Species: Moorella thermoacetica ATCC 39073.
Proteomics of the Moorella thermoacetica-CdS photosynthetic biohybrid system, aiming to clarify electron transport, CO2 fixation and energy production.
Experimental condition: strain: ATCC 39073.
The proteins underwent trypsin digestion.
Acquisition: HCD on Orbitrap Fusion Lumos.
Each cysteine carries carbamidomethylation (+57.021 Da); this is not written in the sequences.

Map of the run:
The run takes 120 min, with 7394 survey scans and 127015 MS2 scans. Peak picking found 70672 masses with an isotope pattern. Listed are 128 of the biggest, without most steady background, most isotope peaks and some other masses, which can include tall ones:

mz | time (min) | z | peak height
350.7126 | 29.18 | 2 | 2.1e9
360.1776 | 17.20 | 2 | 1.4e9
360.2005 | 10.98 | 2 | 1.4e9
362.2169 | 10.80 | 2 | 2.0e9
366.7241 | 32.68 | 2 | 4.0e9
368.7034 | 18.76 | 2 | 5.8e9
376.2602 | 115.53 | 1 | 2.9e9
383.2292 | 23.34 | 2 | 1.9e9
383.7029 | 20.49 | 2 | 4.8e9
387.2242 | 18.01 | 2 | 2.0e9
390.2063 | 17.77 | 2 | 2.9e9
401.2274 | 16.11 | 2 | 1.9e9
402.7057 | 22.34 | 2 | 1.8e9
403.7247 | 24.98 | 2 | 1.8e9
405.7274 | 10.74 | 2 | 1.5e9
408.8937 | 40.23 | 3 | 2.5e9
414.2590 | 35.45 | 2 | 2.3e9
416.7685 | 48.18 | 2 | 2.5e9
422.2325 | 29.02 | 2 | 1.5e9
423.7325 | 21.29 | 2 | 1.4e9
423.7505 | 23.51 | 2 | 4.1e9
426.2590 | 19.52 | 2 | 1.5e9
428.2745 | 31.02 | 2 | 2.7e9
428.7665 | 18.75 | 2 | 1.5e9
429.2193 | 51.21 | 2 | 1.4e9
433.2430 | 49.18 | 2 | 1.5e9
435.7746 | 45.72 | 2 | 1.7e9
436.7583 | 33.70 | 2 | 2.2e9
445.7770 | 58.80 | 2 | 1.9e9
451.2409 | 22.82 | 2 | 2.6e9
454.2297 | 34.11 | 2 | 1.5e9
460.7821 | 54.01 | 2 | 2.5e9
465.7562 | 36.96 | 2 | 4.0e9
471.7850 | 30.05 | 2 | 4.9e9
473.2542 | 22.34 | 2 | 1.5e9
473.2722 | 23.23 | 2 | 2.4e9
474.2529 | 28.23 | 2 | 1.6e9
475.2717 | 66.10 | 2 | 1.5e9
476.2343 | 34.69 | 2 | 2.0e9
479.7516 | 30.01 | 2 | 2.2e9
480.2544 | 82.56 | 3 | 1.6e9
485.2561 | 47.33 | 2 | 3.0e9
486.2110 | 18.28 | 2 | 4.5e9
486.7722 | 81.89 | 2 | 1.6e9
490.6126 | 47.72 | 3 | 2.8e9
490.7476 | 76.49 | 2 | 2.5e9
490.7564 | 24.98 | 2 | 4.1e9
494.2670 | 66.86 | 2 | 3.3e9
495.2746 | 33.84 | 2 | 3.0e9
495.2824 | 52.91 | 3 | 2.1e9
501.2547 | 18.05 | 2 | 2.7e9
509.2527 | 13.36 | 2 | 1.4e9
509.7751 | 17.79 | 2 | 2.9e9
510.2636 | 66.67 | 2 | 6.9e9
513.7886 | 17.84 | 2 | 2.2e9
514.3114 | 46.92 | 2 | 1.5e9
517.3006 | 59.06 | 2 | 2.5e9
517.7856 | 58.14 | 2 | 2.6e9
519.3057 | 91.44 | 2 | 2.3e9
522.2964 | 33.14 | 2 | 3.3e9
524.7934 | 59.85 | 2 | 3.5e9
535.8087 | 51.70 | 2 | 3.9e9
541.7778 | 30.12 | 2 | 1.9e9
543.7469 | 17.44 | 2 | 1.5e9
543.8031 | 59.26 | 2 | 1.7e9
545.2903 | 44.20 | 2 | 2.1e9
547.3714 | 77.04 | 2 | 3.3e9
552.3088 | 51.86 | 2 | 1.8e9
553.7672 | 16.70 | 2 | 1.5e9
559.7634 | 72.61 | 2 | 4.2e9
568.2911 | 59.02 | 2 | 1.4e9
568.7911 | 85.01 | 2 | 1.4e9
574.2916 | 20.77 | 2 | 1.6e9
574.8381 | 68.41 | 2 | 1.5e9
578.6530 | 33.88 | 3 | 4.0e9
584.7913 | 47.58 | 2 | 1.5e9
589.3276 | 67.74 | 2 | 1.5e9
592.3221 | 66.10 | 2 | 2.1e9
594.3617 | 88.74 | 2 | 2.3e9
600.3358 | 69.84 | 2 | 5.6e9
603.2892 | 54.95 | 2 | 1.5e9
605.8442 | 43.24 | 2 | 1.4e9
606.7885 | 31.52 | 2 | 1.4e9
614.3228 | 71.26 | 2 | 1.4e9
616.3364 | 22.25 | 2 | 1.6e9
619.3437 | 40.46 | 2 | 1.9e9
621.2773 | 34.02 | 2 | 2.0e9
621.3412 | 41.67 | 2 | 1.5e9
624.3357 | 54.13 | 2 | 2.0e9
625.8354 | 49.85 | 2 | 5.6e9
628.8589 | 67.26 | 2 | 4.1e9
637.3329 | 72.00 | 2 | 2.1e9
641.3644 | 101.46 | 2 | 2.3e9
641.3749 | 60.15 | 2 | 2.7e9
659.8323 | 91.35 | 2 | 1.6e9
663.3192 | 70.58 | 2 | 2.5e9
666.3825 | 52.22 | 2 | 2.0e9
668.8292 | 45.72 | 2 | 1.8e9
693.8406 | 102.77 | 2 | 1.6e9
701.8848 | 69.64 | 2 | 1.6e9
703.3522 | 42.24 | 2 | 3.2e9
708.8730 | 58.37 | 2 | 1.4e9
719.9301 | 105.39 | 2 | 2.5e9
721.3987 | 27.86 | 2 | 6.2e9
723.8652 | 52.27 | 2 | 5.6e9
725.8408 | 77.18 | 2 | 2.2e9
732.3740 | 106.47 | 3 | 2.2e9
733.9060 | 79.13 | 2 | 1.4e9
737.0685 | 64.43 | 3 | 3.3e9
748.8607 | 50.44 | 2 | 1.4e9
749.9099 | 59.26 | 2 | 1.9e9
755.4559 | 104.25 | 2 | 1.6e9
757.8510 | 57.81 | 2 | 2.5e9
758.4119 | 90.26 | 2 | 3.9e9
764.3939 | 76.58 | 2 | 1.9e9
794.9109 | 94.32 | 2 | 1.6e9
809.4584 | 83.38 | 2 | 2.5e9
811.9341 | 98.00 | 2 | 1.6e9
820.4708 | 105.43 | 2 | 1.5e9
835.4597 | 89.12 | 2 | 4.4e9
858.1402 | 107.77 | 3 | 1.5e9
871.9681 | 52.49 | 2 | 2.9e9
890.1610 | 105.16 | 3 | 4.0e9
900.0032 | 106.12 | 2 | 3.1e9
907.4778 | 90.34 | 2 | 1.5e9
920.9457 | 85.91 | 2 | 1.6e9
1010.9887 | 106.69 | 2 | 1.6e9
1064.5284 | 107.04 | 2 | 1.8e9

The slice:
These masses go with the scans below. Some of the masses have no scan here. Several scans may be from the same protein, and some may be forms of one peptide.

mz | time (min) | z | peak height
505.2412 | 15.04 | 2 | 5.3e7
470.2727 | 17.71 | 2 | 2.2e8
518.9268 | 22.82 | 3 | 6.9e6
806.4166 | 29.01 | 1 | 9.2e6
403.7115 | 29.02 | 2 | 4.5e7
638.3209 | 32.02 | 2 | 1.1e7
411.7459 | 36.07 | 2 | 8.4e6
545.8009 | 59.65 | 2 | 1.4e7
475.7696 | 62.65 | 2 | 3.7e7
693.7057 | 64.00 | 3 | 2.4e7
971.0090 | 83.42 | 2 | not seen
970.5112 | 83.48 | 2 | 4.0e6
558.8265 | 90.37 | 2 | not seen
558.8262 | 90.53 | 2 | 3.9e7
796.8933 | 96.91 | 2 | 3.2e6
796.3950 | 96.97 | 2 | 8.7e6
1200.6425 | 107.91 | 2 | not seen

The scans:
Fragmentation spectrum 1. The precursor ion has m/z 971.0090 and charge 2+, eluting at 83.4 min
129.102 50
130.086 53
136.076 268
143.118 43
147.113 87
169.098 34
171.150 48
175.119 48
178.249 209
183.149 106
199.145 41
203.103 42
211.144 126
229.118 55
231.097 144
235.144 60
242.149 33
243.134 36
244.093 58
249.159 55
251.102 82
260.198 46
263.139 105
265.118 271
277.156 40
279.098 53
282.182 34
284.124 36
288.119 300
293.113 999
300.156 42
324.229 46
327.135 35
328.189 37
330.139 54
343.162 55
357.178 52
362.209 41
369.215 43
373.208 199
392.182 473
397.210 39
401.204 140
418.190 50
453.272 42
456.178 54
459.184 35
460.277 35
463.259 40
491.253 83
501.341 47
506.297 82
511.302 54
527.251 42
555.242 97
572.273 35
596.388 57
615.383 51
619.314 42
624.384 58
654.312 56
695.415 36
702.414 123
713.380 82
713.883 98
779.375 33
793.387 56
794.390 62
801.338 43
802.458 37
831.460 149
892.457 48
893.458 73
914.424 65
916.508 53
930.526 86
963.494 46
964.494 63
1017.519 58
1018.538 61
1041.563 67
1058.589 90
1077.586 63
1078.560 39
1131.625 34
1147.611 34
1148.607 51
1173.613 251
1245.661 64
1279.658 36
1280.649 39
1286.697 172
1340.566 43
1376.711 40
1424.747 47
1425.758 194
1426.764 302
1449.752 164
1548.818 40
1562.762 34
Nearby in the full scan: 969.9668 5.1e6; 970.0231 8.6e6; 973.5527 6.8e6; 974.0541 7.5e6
Peaks accounted for:
147.113 y1
260.198 y2
501.341 y4
615.383 y5
702.414 y6
831.460 y7
930.526 y8
1058.589 y9
1173.613 y10
1286.697 y11
1449.752 y12
1548.818 y13
293.113 b2
392.182 b3
491.253 b4
654.312 b5
129.102 y1-H2O
130.086 y1-NH3
1041.563 y9-NH3
265.118 a2
463.259 a4
171.150 int. VV-CO
199.145 int. VV
229.118 int. EV
235.144 int. VY-CO
242.149 int. QI
244.093 int. DQ
249.159 int. YI-CO
263.139 int. VY
277.156 int. YI
328.189 int. EVV
330.139 int. SNQ
343.162 int. DQV
357.178 int. IDQ
362.209 int. VVY
459.184 int. ESNQ
136.076 Y immonium
First choice: YEVVYIDQVESNQIIK selected as M+1
Probability correct: 0.99
Other candidates: none

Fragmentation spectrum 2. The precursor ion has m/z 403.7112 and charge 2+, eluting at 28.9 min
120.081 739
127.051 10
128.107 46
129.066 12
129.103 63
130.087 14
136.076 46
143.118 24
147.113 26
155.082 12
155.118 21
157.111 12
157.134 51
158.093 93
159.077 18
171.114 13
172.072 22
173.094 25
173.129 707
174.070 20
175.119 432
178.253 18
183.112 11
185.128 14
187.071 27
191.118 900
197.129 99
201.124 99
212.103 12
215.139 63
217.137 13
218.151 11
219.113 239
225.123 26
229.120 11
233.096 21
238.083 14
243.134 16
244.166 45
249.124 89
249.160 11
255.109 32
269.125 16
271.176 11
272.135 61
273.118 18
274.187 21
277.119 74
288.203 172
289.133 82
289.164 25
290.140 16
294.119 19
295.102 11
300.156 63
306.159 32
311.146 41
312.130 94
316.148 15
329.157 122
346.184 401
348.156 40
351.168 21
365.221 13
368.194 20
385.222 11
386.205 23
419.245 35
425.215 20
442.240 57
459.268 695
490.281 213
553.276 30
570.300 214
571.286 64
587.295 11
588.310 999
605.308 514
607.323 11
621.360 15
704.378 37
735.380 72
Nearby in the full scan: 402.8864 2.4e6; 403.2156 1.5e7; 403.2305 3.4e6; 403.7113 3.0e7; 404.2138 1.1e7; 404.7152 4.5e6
Peaks accounted for:
175.119 y1
289.164 y2
346.184 y3
459.268 y4
588.310 y5
735.380 y6
368.194 y6++
219.113 b2
348.156 b3
158.093 y1-NH3
272.135 y2-NH3
329.157 y3-NH3
442.240 y4-NH3
570.300 y5-H2O
571.286 y5-NH3
191.118 a2
143.118 int. IG-CO
171.114 int. IG
172.072 int. GN
215.139 int. EI-CO
225.123 int. EI-H2O
243.134 int. EI
249.124 int. FE-CO
277.119 int. FE
300.156 int. EIG
120.081 F immonium
First choice: AFEIGNR
Probability correct: 0.99
Other candidates: none
Another precursor seems to contribute: TVDALMR, 2+, precursor 403.22. Ions: b2 201.124, y2 306.159, y3 419.245, y4 490.281, y5 605.308, y6 704.378

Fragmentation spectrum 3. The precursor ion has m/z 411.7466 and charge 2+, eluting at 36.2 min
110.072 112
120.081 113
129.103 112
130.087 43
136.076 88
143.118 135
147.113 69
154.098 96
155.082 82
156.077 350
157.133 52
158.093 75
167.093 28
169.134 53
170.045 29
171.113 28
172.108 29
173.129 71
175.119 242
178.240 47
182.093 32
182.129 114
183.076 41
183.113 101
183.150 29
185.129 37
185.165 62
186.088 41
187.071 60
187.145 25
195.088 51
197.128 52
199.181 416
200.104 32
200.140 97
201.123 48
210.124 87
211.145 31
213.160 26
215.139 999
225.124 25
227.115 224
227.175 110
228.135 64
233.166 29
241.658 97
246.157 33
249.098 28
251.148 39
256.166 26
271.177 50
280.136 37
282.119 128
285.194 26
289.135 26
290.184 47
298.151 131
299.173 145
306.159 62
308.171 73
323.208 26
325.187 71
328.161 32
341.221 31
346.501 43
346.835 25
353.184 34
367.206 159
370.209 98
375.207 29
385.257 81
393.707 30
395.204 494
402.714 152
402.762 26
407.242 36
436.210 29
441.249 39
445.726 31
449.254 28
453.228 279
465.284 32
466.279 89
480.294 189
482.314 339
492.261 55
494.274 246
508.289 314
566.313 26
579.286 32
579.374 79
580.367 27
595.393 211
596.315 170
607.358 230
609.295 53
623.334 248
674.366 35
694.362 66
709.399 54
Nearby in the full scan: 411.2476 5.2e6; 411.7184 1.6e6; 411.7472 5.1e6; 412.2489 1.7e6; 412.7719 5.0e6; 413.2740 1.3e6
Peaks accounted for:
156.077 y1
227.115 y2
298.151 y3
596.315 y6
709.399 y7
227.175 b2
341.221 b3
579.286 y6-NH3
323.208 b3-H2O
199.181 a2
110.072 H immonium
First choice: LLNALAAH
Probability correct: 0.80
Other candidates: none

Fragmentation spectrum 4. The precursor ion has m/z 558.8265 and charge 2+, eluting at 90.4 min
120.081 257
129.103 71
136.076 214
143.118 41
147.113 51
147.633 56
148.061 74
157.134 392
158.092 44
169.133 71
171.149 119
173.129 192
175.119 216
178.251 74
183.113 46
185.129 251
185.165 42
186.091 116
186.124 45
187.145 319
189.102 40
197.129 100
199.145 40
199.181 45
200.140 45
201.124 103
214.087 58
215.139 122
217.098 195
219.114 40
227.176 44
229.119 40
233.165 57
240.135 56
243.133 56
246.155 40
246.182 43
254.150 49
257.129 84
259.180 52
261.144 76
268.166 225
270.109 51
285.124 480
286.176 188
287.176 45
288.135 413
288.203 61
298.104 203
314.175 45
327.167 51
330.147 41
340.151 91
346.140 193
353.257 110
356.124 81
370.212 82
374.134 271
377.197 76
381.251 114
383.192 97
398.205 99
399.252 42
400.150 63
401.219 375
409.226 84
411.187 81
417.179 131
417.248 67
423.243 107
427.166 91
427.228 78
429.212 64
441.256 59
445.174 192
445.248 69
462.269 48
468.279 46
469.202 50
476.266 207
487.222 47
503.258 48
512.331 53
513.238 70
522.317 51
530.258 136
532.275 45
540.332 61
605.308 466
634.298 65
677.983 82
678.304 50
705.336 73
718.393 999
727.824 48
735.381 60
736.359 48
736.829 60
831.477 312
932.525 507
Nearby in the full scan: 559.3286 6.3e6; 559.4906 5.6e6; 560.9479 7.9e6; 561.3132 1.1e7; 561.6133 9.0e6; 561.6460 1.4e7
Peaks accounted for:
175.119 y1
246.155 y2
377.197 y3
476.266 y4
605.308 y5
718.393 y6
831.477 y7
932.525 y8
185.129 b2
286.176 b3
158.092 y1-NH3
268.166 b3-H2O
381.251 b4-H2O
157.134 a2
First choice: ALTILEVMAR
Probability correct: 0.99
Other candidates: none

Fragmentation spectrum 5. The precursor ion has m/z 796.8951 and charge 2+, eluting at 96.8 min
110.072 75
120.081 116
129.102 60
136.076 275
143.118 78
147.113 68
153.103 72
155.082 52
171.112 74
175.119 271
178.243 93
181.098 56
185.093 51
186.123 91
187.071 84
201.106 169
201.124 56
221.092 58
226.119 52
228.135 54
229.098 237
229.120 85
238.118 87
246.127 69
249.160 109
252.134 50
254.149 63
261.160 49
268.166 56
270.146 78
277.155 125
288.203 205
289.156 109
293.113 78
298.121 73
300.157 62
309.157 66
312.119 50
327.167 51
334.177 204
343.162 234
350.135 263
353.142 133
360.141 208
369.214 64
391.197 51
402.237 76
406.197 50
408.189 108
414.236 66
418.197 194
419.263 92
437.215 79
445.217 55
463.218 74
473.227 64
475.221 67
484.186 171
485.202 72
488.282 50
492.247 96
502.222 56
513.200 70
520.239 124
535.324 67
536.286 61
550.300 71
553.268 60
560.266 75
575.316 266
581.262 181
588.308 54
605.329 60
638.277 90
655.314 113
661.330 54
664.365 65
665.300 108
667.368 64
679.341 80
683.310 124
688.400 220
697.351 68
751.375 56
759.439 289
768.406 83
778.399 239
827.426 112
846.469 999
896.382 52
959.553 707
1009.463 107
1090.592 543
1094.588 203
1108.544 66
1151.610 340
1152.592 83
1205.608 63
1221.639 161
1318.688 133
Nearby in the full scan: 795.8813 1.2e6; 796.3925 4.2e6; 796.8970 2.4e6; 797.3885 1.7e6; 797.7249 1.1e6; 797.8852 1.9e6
Peaks accounted for:
175.119 y1
288.203 y2
488.282 y4
575.316 y5
688.400 y6
759.439 y7
846.469 y8
959.553 y9
1090.592 y10
1221.639 y11
1318.688 y12
187.071 b2
484.186 b5-H2O
360.141 int. PMM
473.227 int. PMML
First choice: EGSPMMLSAISAELR selected as M+1
Probability correct: 0.99
Other candidates: none

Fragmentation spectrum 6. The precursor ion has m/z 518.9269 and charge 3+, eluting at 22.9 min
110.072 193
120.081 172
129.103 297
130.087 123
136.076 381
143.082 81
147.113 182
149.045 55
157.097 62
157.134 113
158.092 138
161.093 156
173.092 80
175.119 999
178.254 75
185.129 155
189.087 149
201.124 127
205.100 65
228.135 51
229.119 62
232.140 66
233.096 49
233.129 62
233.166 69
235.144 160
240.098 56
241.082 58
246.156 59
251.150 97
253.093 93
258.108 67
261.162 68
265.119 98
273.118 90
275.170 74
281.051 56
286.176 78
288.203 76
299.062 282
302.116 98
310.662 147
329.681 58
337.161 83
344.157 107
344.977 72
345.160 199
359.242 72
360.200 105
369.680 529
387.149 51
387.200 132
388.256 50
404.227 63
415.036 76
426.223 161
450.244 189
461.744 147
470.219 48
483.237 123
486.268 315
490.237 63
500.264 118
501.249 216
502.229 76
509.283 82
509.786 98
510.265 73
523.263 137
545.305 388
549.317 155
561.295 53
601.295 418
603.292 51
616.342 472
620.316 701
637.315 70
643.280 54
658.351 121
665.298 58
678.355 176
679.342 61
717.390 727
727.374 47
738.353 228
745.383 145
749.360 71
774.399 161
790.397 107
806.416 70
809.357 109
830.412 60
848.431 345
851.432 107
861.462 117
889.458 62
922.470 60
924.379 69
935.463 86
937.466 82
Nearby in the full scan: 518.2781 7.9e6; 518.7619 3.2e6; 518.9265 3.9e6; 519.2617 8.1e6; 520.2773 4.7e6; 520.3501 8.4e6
Peaks accounted for:
175.119 y1
232.140 y2
360.200 y3
523.263 y4
620.316 y5
310.662 y5++
749.360 y6
143.082 b2
337.161 b4
450.244 b5
549.317 b6
678.355 b7
806.416 b8
935.463 b9
158.092 y1-NH3
603.292 y5-NH3
601.295 y10-NH3++
387.149 int. EQE
110.072 H immonium
136.076 Y immonium
First choice: AAHGLVEQEPYQGR
Probability correct: 0.99
Other candidates: none

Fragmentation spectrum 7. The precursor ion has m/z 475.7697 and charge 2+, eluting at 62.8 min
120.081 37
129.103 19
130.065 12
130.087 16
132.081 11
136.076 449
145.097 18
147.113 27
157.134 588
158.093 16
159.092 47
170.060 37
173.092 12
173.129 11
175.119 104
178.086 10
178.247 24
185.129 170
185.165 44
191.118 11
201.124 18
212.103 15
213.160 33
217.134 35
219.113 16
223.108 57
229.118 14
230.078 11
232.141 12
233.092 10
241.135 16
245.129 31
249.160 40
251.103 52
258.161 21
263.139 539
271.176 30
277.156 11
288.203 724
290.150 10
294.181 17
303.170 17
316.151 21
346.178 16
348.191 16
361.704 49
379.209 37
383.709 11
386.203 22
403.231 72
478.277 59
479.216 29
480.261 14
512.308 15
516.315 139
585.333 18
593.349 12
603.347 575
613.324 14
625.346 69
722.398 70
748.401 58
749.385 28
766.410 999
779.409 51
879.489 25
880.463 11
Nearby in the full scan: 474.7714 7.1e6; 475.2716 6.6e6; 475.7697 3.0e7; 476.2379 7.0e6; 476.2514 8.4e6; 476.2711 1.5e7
Peaks accounted for:
175.119 y1
288.203 y2
403.231 y3
516.315 y4
603.347 y5
766.410 y6
383.709 y6++
879.489 y7
185.129 b2
348.191 b3
158.093 y1-NH3
271.176 y2-NH3
386.203 y3-NH3
585.333 y5-H2O
748.401 y6-H2O
749.385 y6-NH3
157.134 a2
173.129 int. SL-CO
201.124 int. SL
223.108 int. YS-CO
229.118 int. LD
233.092 int. YS-H2O
249.160 int. LY-CO
251.103 int. YS
277.156 int. LY
316.151 int. SLD
479.216 int. YSLD
136.076 Y immonium
First choice: ALYSLDIR
Probability correct: 0.99
Other candidates: none
Another precursor seems to contribute: GGDPFVFGR, 2+, precursor 476.23. Ions: b3 230.078, y2 232.141, y3 379.209, y4 478.277, y5 625.346, y6 722.398

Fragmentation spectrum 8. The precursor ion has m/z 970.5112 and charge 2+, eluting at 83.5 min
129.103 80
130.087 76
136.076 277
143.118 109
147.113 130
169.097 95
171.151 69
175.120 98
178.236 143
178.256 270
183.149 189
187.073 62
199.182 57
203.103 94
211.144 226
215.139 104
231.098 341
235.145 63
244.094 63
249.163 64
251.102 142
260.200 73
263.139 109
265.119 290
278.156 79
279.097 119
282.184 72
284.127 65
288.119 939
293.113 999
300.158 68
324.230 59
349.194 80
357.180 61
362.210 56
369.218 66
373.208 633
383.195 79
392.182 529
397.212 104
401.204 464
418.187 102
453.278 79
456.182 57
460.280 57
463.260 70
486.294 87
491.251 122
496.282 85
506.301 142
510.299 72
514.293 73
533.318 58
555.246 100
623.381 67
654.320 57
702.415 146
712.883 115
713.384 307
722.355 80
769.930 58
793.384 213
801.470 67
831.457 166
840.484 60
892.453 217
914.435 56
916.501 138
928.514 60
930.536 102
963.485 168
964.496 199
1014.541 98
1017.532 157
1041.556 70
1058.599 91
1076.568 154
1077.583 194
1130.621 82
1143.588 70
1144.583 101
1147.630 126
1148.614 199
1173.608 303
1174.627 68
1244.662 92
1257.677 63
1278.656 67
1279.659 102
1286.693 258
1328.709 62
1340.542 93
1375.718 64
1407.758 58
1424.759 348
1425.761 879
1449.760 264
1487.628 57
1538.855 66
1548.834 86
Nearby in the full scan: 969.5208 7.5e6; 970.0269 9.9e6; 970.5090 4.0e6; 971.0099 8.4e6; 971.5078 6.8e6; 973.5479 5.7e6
Peaks accounted for:
147.113 y1
260.200 y2
702.415 y6
831.457 y7
930.536 y8
1058.599 y9
1173.608 y10
1286.693 y11
1449.760 y12
1548.834 y13
293.113 b2
392.182 b3
491.251 b4
654.320 b5
129.103 y1-H2O
130.087 y1-NH3
1041.556 y9-NH3
265.119 a2
357.180 int. IDQ
362.210 int. VVY
136.076 Y immonium
First choice: YEVVYIDQVESNQIIK
Probability correct: 0.90
Other candidates: none
Another precursor seems to contribute: TEGIIPALESSHAVALAMK, 2+, precursor 969.52. Ions: b2 231.098, y2 278.156, b3 288.119, b4 401.204, y10 1014.541, y11 1143.588, y14 1424.759

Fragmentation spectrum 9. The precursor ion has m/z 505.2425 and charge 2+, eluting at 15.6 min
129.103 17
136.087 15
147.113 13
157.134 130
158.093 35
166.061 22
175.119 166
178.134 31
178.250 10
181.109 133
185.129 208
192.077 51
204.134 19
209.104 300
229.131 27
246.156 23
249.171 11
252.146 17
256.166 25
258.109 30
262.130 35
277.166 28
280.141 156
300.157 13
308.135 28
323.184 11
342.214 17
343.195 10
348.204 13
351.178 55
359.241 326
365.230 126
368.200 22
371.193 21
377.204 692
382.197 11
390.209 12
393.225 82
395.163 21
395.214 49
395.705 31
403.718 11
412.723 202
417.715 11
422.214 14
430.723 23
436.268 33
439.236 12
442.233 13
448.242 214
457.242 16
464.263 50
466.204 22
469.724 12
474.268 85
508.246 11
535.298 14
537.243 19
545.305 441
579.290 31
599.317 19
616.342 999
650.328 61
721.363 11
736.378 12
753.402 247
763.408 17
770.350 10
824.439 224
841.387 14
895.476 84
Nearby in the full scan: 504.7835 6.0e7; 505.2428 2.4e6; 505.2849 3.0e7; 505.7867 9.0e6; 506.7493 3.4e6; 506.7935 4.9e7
Peaks accounted for:
147.113 y1
204.134 y2
770.350 y7
841.387 y8
469.724 y9++
129.103 y1-H2O
First choice: APAYCTAAGK
Probability correct: 0.70
Other candidates: none
Another precursor seems to contribute: IAAHAADLAR, 2+, precursor 504.78. Ions: y1 175.119, b2 185.129, y2 246.156, b3 256.166, y3 359.241, b4 393.225, b5 464.263, y4 474.268, b6 535.298, y5 545.305, y6 616.342, b7 650.328, y7 753.402, b8 763.408, y8 824.439, y9 895.476

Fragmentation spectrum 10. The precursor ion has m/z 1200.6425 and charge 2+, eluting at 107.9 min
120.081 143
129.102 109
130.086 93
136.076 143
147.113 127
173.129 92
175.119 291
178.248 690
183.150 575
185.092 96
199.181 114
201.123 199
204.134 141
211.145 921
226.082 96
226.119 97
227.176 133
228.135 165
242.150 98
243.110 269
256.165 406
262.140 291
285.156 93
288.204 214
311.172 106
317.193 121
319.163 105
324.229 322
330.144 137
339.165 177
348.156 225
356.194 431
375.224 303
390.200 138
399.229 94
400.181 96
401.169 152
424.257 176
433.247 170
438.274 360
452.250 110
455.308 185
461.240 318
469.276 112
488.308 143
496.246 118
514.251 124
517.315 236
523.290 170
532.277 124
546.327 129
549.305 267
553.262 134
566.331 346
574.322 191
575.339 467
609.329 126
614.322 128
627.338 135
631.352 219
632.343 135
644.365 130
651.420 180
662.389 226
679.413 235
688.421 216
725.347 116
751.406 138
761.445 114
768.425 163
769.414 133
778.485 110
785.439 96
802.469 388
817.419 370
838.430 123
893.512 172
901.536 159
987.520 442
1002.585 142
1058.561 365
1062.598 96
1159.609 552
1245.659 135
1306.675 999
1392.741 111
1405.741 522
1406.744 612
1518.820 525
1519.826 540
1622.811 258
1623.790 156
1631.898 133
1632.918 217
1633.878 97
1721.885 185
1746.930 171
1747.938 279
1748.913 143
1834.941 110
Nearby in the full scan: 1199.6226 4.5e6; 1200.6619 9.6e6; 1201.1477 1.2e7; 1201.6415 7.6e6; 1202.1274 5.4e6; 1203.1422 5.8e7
Peaks accounted for:
147.113 y1
262.140 y2
375.224 y3
488.308 y4
575.339 y5
688.421 y6
802.469 y7
901.536 y8
1002.585 y9
1245.659 y11
1392.741 y12
1622.811 y14
1834.941 y16
211.145 b2
324.229 b3
438.274 b4
566.331 b5
679.413 b6
778.485 b7
893.512 b8
129.102 y1-H2O
130.086 y1-NH3
785.439 y7-NH3
549.305 b5-NH3
662.389 b6-NH3
183.150 a2
651.420 a6
356.194 int. LNQ
469.276 int. LLNQ
120.081 F immonium
First choice: PLLNQLVDDFNETVNLSILDK
Probability correct: 0.99
Other candidates: none

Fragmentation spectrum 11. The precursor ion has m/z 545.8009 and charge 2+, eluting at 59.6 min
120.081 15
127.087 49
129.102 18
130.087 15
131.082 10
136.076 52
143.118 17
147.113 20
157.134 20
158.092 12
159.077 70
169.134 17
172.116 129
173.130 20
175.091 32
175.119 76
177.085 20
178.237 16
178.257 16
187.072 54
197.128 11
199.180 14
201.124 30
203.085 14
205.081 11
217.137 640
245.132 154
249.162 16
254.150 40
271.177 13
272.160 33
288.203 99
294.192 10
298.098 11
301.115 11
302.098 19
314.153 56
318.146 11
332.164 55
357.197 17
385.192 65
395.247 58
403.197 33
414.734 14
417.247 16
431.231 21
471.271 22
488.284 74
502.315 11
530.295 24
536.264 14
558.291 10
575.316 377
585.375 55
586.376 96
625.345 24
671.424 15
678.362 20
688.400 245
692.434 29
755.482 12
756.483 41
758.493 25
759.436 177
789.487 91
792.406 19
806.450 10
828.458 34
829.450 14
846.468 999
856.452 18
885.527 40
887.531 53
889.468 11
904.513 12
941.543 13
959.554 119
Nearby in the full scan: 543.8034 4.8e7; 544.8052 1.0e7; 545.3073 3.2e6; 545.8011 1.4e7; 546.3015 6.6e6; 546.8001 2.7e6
Peaks accounted for:
175.119 y1
288.203 y2
417.247 y3
488.284 y4
575.316 y5
688.400 y6
759.436 y7
846.468 y8
959.554 y9
245.132 b2
332.164 b3
158.092 y1-NH3
271.177 y2-NH3
558.291 y5-NH3
828.458 y8-H2O
829.450 y8-NH3
414.734 y8-H2O++
941.543 y9-H2O
471.271 y9-H2O++
314.153 b3-H2O
385.192 b4-H2O
217.137 a2
131.082 int. SA-CO
159.077 int. SA
173.130 int. LS-CO
201.124 int. LS
254.150 int. LSA-H2O
272.160 int. LSA
First choice: MLSAISAELR
Probability correct: 0.99
Other candidates: none

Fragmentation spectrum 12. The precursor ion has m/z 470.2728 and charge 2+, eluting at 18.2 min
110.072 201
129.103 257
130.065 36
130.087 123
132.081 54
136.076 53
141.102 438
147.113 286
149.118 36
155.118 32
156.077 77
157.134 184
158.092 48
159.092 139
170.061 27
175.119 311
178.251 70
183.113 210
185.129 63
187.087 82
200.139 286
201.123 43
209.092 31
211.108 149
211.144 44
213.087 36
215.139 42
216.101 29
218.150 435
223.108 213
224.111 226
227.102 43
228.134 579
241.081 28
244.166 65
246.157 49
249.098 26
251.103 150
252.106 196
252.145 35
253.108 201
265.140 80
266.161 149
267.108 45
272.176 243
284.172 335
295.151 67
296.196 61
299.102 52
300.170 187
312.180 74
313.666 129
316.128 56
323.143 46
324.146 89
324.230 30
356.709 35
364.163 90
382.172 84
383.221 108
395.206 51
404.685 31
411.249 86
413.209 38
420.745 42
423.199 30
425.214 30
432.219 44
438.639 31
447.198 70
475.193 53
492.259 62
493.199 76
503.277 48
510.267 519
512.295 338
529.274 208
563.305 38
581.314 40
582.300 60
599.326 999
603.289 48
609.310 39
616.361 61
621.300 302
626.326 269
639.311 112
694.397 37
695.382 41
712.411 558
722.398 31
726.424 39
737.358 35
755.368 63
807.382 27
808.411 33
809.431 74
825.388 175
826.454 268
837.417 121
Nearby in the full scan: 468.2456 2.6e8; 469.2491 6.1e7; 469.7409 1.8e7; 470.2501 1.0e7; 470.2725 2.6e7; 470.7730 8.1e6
Peaks accounted for:
175.119 y1
312.180 y2
411.249 y3
512.295 y4
599.326 y5
300.170 y5++
712.411 y6
356.709 y6++
826.454 y7
228.134 b2
383.221 b7++
158.092 y1-NH3
295.151 y2-NH3
581.314 y5-H2O
582.300 y5-NH3
694.397 y6-H2O
695.382 y6-NH3
809.431 y7-NH3
211.108 b2-NH3
200.139 a2
425.214 int. STVH
110.072 H immonium
First choice: LNISTVHR
Probability correct: 0.99
Other candidates: none

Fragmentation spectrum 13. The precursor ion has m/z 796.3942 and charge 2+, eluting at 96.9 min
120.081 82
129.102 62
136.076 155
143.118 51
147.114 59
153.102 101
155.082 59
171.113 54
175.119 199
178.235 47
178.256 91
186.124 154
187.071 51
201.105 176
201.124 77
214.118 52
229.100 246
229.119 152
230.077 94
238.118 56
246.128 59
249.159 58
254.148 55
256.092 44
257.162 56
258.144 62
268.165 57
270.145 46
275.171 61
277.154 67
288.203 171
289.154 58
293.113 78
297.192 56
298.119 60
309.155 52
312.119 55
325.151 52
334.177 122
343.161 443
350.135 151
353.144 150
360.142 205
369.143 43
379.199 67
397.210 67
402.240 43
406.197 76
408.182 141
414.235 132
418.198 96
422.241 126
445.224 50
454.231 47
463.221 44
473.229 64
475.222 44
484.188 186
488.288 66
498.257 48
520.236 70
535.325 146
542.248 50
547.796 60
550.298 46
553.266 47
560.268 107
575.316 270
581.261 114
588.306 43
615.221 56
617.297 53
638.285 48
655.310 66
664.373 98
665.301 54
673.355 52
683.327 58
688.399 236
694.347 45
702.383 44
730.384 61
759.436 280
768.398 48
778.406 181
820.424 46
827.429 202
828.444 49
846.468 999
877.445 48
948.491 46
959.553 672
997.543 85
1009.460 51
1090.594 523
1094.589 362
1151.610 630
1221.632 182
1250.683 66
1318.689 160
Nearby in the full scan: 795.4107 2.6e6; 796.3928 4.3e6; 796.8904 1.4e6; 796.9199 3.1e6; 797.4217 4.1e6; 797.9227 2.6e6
Against scan 11, this peptide measures about 501.19 Da heavier. The peaks in common include scan 11's y1, y2, y4, y5, y6, y7, y8 and y9.
Peaks accounted for:
175.119 y1
288.203 y2
488.288 y4
575.316 y5
688.399 y6
759.436 y7
846.468 y8
959.553 y9
1090.594 y10
1221.632 y11
1318.689 y12
187.071 b2
256.092 b3-H2O
353.144 b4-H2O
484.188 b5-H2O
615.221 b6-H2O
360.142 int. PMM
First choice: EGSPMMLSAISAELR
Probability correct: 0.99
Other candidates: none
Another precursor seems to contribute: LDNVGPGIYELFQK, 2+, precursor 796.92. Ions: y1 147.114, b2 229.119, y2 275.171, b3 343.161, y3 422.241, y4 535.325, y6 827.429, y9 1094.589, y10 1151.610, y11 1250.683

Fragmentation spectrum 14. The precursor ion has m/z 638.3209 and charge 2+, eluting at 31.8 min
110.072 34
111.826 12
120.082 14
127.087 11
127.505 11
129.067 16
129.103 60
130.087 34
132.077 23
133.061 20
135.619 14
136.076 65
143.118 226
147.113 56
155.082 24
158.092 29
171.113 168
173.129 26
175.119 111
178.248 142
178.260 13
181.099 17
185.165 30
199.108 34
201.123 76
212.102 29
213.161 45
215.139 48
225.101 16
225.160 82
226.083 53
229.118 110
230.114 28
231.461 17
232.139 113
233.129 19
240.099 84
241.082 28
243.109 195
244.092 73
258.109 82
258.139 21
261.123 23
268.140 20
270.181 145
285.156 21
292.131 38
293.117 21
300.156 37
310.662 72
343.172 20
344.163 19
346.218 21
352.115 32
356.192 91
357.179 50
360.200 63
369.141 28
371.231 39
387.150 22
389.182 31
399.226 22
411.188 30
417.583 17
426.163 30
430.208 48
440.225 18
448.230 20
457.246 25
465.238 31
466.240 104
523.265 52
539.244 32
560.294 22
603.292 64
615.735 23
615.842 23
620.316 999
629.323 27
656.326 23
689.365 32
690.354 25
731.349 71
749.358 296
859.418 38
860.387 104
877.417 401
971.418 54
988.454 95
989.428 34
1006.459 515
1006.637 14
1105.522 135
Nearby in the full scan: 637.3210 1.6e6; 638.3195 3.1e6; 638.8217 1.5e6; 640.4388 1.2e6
Against scan 6, this peptide measures about 279.13 Da lighter. Recurring here: scan 6's y1, y2, y3, y4, y5, y5++ and y6. Shifted by that mass: scan 6's b5 to 171.113 (b2 here), b6 to 270.181 (b3 here), b7 to 399.226 (b4 here), b9 to 656.326 (b6 here).
Peaks accounted for:
175.119 y1
232.139 y2
360.200 y3
523.265 y4
620.316 y5
310.662 y5++
749.358 y6
877.417 y7
1006.459 y8
1105.522 y9
171.113 b2
270.181 b3
399.226 b4
656.326 b6
158.092 y1-NH3
343.172 y3-NH3
603.292 y5-NH3
731.349 y6-H2O
860.387 y7-NH3
430.208 y7-H2O++
988.454 y8-H2O
989.428 y8-NH3
143.118 a2
371.231 a4
185.165 int. LV-CO
201.123 int. VE-CO
213.161 int. LV
229.118 int. VE
230.114 int. EQ-CO
233.129 int. PY-CO
240.099 int. EQ-H2O
258.109 int. EQ
261.123 int. PY
292.131 int. YQ
357.179 int. VEQ
369.141 int. EQE-H2O
387.150 int. EQE
389.182 int. PYQ
136.076 Y immonium
First choice: GLVEQEPYQGR
Probability correct: 0.99
Other candidates: none

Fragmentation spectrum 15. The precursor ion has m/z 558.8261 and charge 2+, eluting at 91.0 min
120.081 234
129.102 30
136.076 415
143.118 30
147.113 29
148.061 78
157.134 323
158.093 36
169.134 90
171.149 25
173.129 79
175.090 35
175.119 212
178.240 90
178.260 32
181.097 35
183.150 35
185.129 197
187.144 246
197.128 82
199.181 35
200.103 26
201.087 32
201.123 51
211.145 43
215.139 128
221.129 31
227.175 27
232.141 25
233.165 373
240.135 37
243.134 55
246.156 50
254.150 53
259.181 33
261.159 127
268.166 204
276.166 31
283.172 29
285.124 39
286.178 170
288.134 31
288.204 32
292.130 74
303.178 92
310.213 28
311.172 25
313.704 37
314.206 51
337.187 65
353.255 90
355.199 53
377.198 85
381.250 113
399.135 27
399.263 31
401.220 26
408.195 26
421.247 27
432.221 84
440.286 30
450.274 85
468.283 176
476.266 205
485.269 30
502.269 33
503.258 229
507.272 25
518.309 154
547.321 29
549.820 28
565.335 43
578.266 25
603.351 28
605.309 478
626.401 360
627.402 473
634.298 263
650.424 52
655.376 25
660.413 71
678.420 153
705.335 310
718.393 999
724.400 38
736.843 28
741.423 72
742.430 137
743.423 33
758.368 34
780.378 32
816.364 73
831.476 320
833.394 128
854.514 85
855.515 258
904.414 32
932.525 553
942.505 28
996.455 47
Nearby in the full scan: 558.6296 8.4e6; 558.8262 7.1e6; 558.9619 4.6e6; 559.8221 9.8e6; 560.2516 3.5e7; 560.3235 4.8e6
The same precursor as scan 4. Recurring here: that scan's y1, y2, y3, y4, y5, y6, y7 and y8.
Peaks accounted for:
175.119 y1
246.156 y2
377.198 y3
476.266 y4
605.309 y5
718.393 y6
831.476 y7
932.525 y8
185.129 b2
286.178 b3
399.263 b4
158.093 y1-NH3
268.166 b3-H2O
381.250 b4-H2O
157.134 a2
549.820 precursor-H2O++
First choice: ALTILEVMAR
Probability correct: 0.99
Other candidates: none

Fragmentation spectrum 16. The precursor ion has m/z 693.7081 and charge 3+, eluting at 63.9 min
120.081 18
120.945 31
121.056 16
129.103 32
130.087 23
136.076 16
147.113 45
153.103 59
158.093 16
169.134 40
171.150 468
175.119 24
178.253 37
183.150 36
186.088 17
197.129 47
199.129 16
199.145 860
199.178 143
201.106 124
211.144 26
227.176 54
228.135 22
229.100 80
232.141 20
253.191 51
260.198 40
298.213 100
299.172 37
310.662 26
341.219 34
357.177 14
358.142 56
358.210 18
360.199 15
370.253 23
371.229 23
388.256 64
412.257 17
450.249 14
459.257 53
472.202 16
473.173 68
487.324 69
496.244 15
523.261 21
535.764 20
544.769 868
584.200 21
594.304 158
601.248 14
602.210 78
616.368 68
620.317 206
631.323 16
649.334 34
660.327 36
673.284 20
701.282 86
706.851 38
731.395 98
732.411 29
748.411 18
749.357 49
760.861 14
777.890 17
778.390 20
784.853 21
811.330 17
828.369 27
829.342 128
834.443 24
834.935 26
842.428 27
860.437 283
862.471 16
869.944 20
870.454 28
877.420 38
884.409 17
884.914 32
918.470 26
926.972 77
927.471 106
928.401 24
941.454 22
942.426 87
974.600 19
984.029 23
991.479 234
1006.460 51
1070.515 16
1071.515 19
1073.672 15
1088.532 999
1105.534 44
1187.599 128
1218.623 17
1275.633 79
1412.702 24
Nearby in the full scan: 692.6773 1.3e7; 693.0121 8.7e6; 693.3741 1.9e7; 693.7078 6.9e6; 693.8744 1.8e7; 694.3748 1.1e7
Against scan 6, the neutral mass is about 524.34 Da heavier. The peaks in common include that scan's y1, y2, y3, y4, y5, y5++ and y6.
Peaks accounted for:
175.119 y1
232.141 y2
360.199 y3
523.261 y4
620.317 y5
310.662 y5++
749.357 y6
877.420 y7
1006.460 y8
1105.534 y9
1218.623 y10
1275.633 y11
1412.702 y12
706.851 y12++
777.890 y14++
869.944 y16++
926.972 y17++
227.176 b2
341.219 b3
412.257 b4
158.093 y1-NH3
918.470 y17-NH3++
199.178 a2
136.076 Y immonium
778.390 y14++ 13C
927.471 y17++ 13C
First choice: LLNALAAHGLVEQEPYQGR
Probability correct: 0.90
Other candidates: none
Another precursor seems to contribute: VVVPMEDEVQIK, 2+, precursor 693.37. Ions: y1 147.113, b2 199.145, y2 260.198, b3 298.213, y3 388.256, y4 487.324, y5 616.368, y6 731.395, y7 860.437, y8 991.479, y9 1088.532, y10 1187.599

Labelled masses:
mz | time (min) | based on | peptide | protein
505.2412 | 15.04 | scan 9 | APAYCTAAGK (uncertain) | Glycerol operon regulatory protein (Q2RJ97), if the peptide is right
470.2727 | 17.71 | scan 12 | LNISTVHR | Glycerol operon regulatory protein (Q2RJ97)
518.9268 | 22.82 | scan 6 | AAHGLVEQEPYQGR | Glycerol operon regulatory protein (Q2RJ97)
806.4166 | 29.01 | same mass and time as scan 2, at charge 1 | AFEIGNR | Glycerol operon regulatory protein (Q2RJ97)
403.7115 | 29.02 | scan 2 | AFEIGNR | Glycerol operon regulatory protein (Q2RJ97)
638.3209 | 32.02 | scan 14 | GLVEQEPYQGR | Glycerol operon regulatory protein (Q2RJ97)
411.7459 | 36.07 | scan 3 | LLNALAAH (uncertain) | Glycerol operon regulatory protein (Q2RJ97), if the peptide is right
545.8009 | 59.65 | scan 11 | MLSAISAELR | Glycerol operon regulatory protein (Q2RJ97)
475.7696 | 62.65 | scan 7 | ALYSLDIR | Glycerol operon regulatory protein (Q2RJ97)
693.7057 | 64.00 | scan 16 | LLNALAAHGLVEQEPYQGR | Glycerol operon regulatory protein (Q2RJ97)
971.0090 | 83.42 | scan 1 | YEVVYIDQVESNQIIK selected as M+1 | Glycerol operon regulatory protein (Q2RJ97)
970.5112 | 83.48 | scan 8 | YEVVYIDQVESNQIIK | Glycerol operon regulatory protein (Q2RJ97)
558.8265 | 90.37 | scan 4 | ALTILEVMAR | Glycerol operon regulatory protein (Q2RJ97)
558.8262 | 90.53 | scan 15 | ALTILEVMAR | Glycerol operon regulatory protein (Q2RJ97)
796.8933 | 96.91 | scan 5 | EGSPMMLSAISAELR selected as M+1 | Glycerol operon regulatory protein (Q2RJ97)
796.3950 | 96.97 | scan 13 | EGSPMMLSAISAELR | Glycerol operon regulatory protein (Q2RJ97)
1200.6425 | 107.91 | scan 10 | PLLNQLVDDFNETVNLSILDK | Glycerol operon regulatory protein (Q2RJ97)

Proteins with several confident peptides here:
- Scans 1, 2, 4, 5, 6, 7, 8, 10, 11, 12, 13, 14, 15 and 16: 11 peptides of Glycerol operon regulatory protein (Moth_1178, Q2RJ97). These scans cover residues 18-69, 76-90 and 95-131 of its 262 residues. Scans 3 and 9 may belong here too.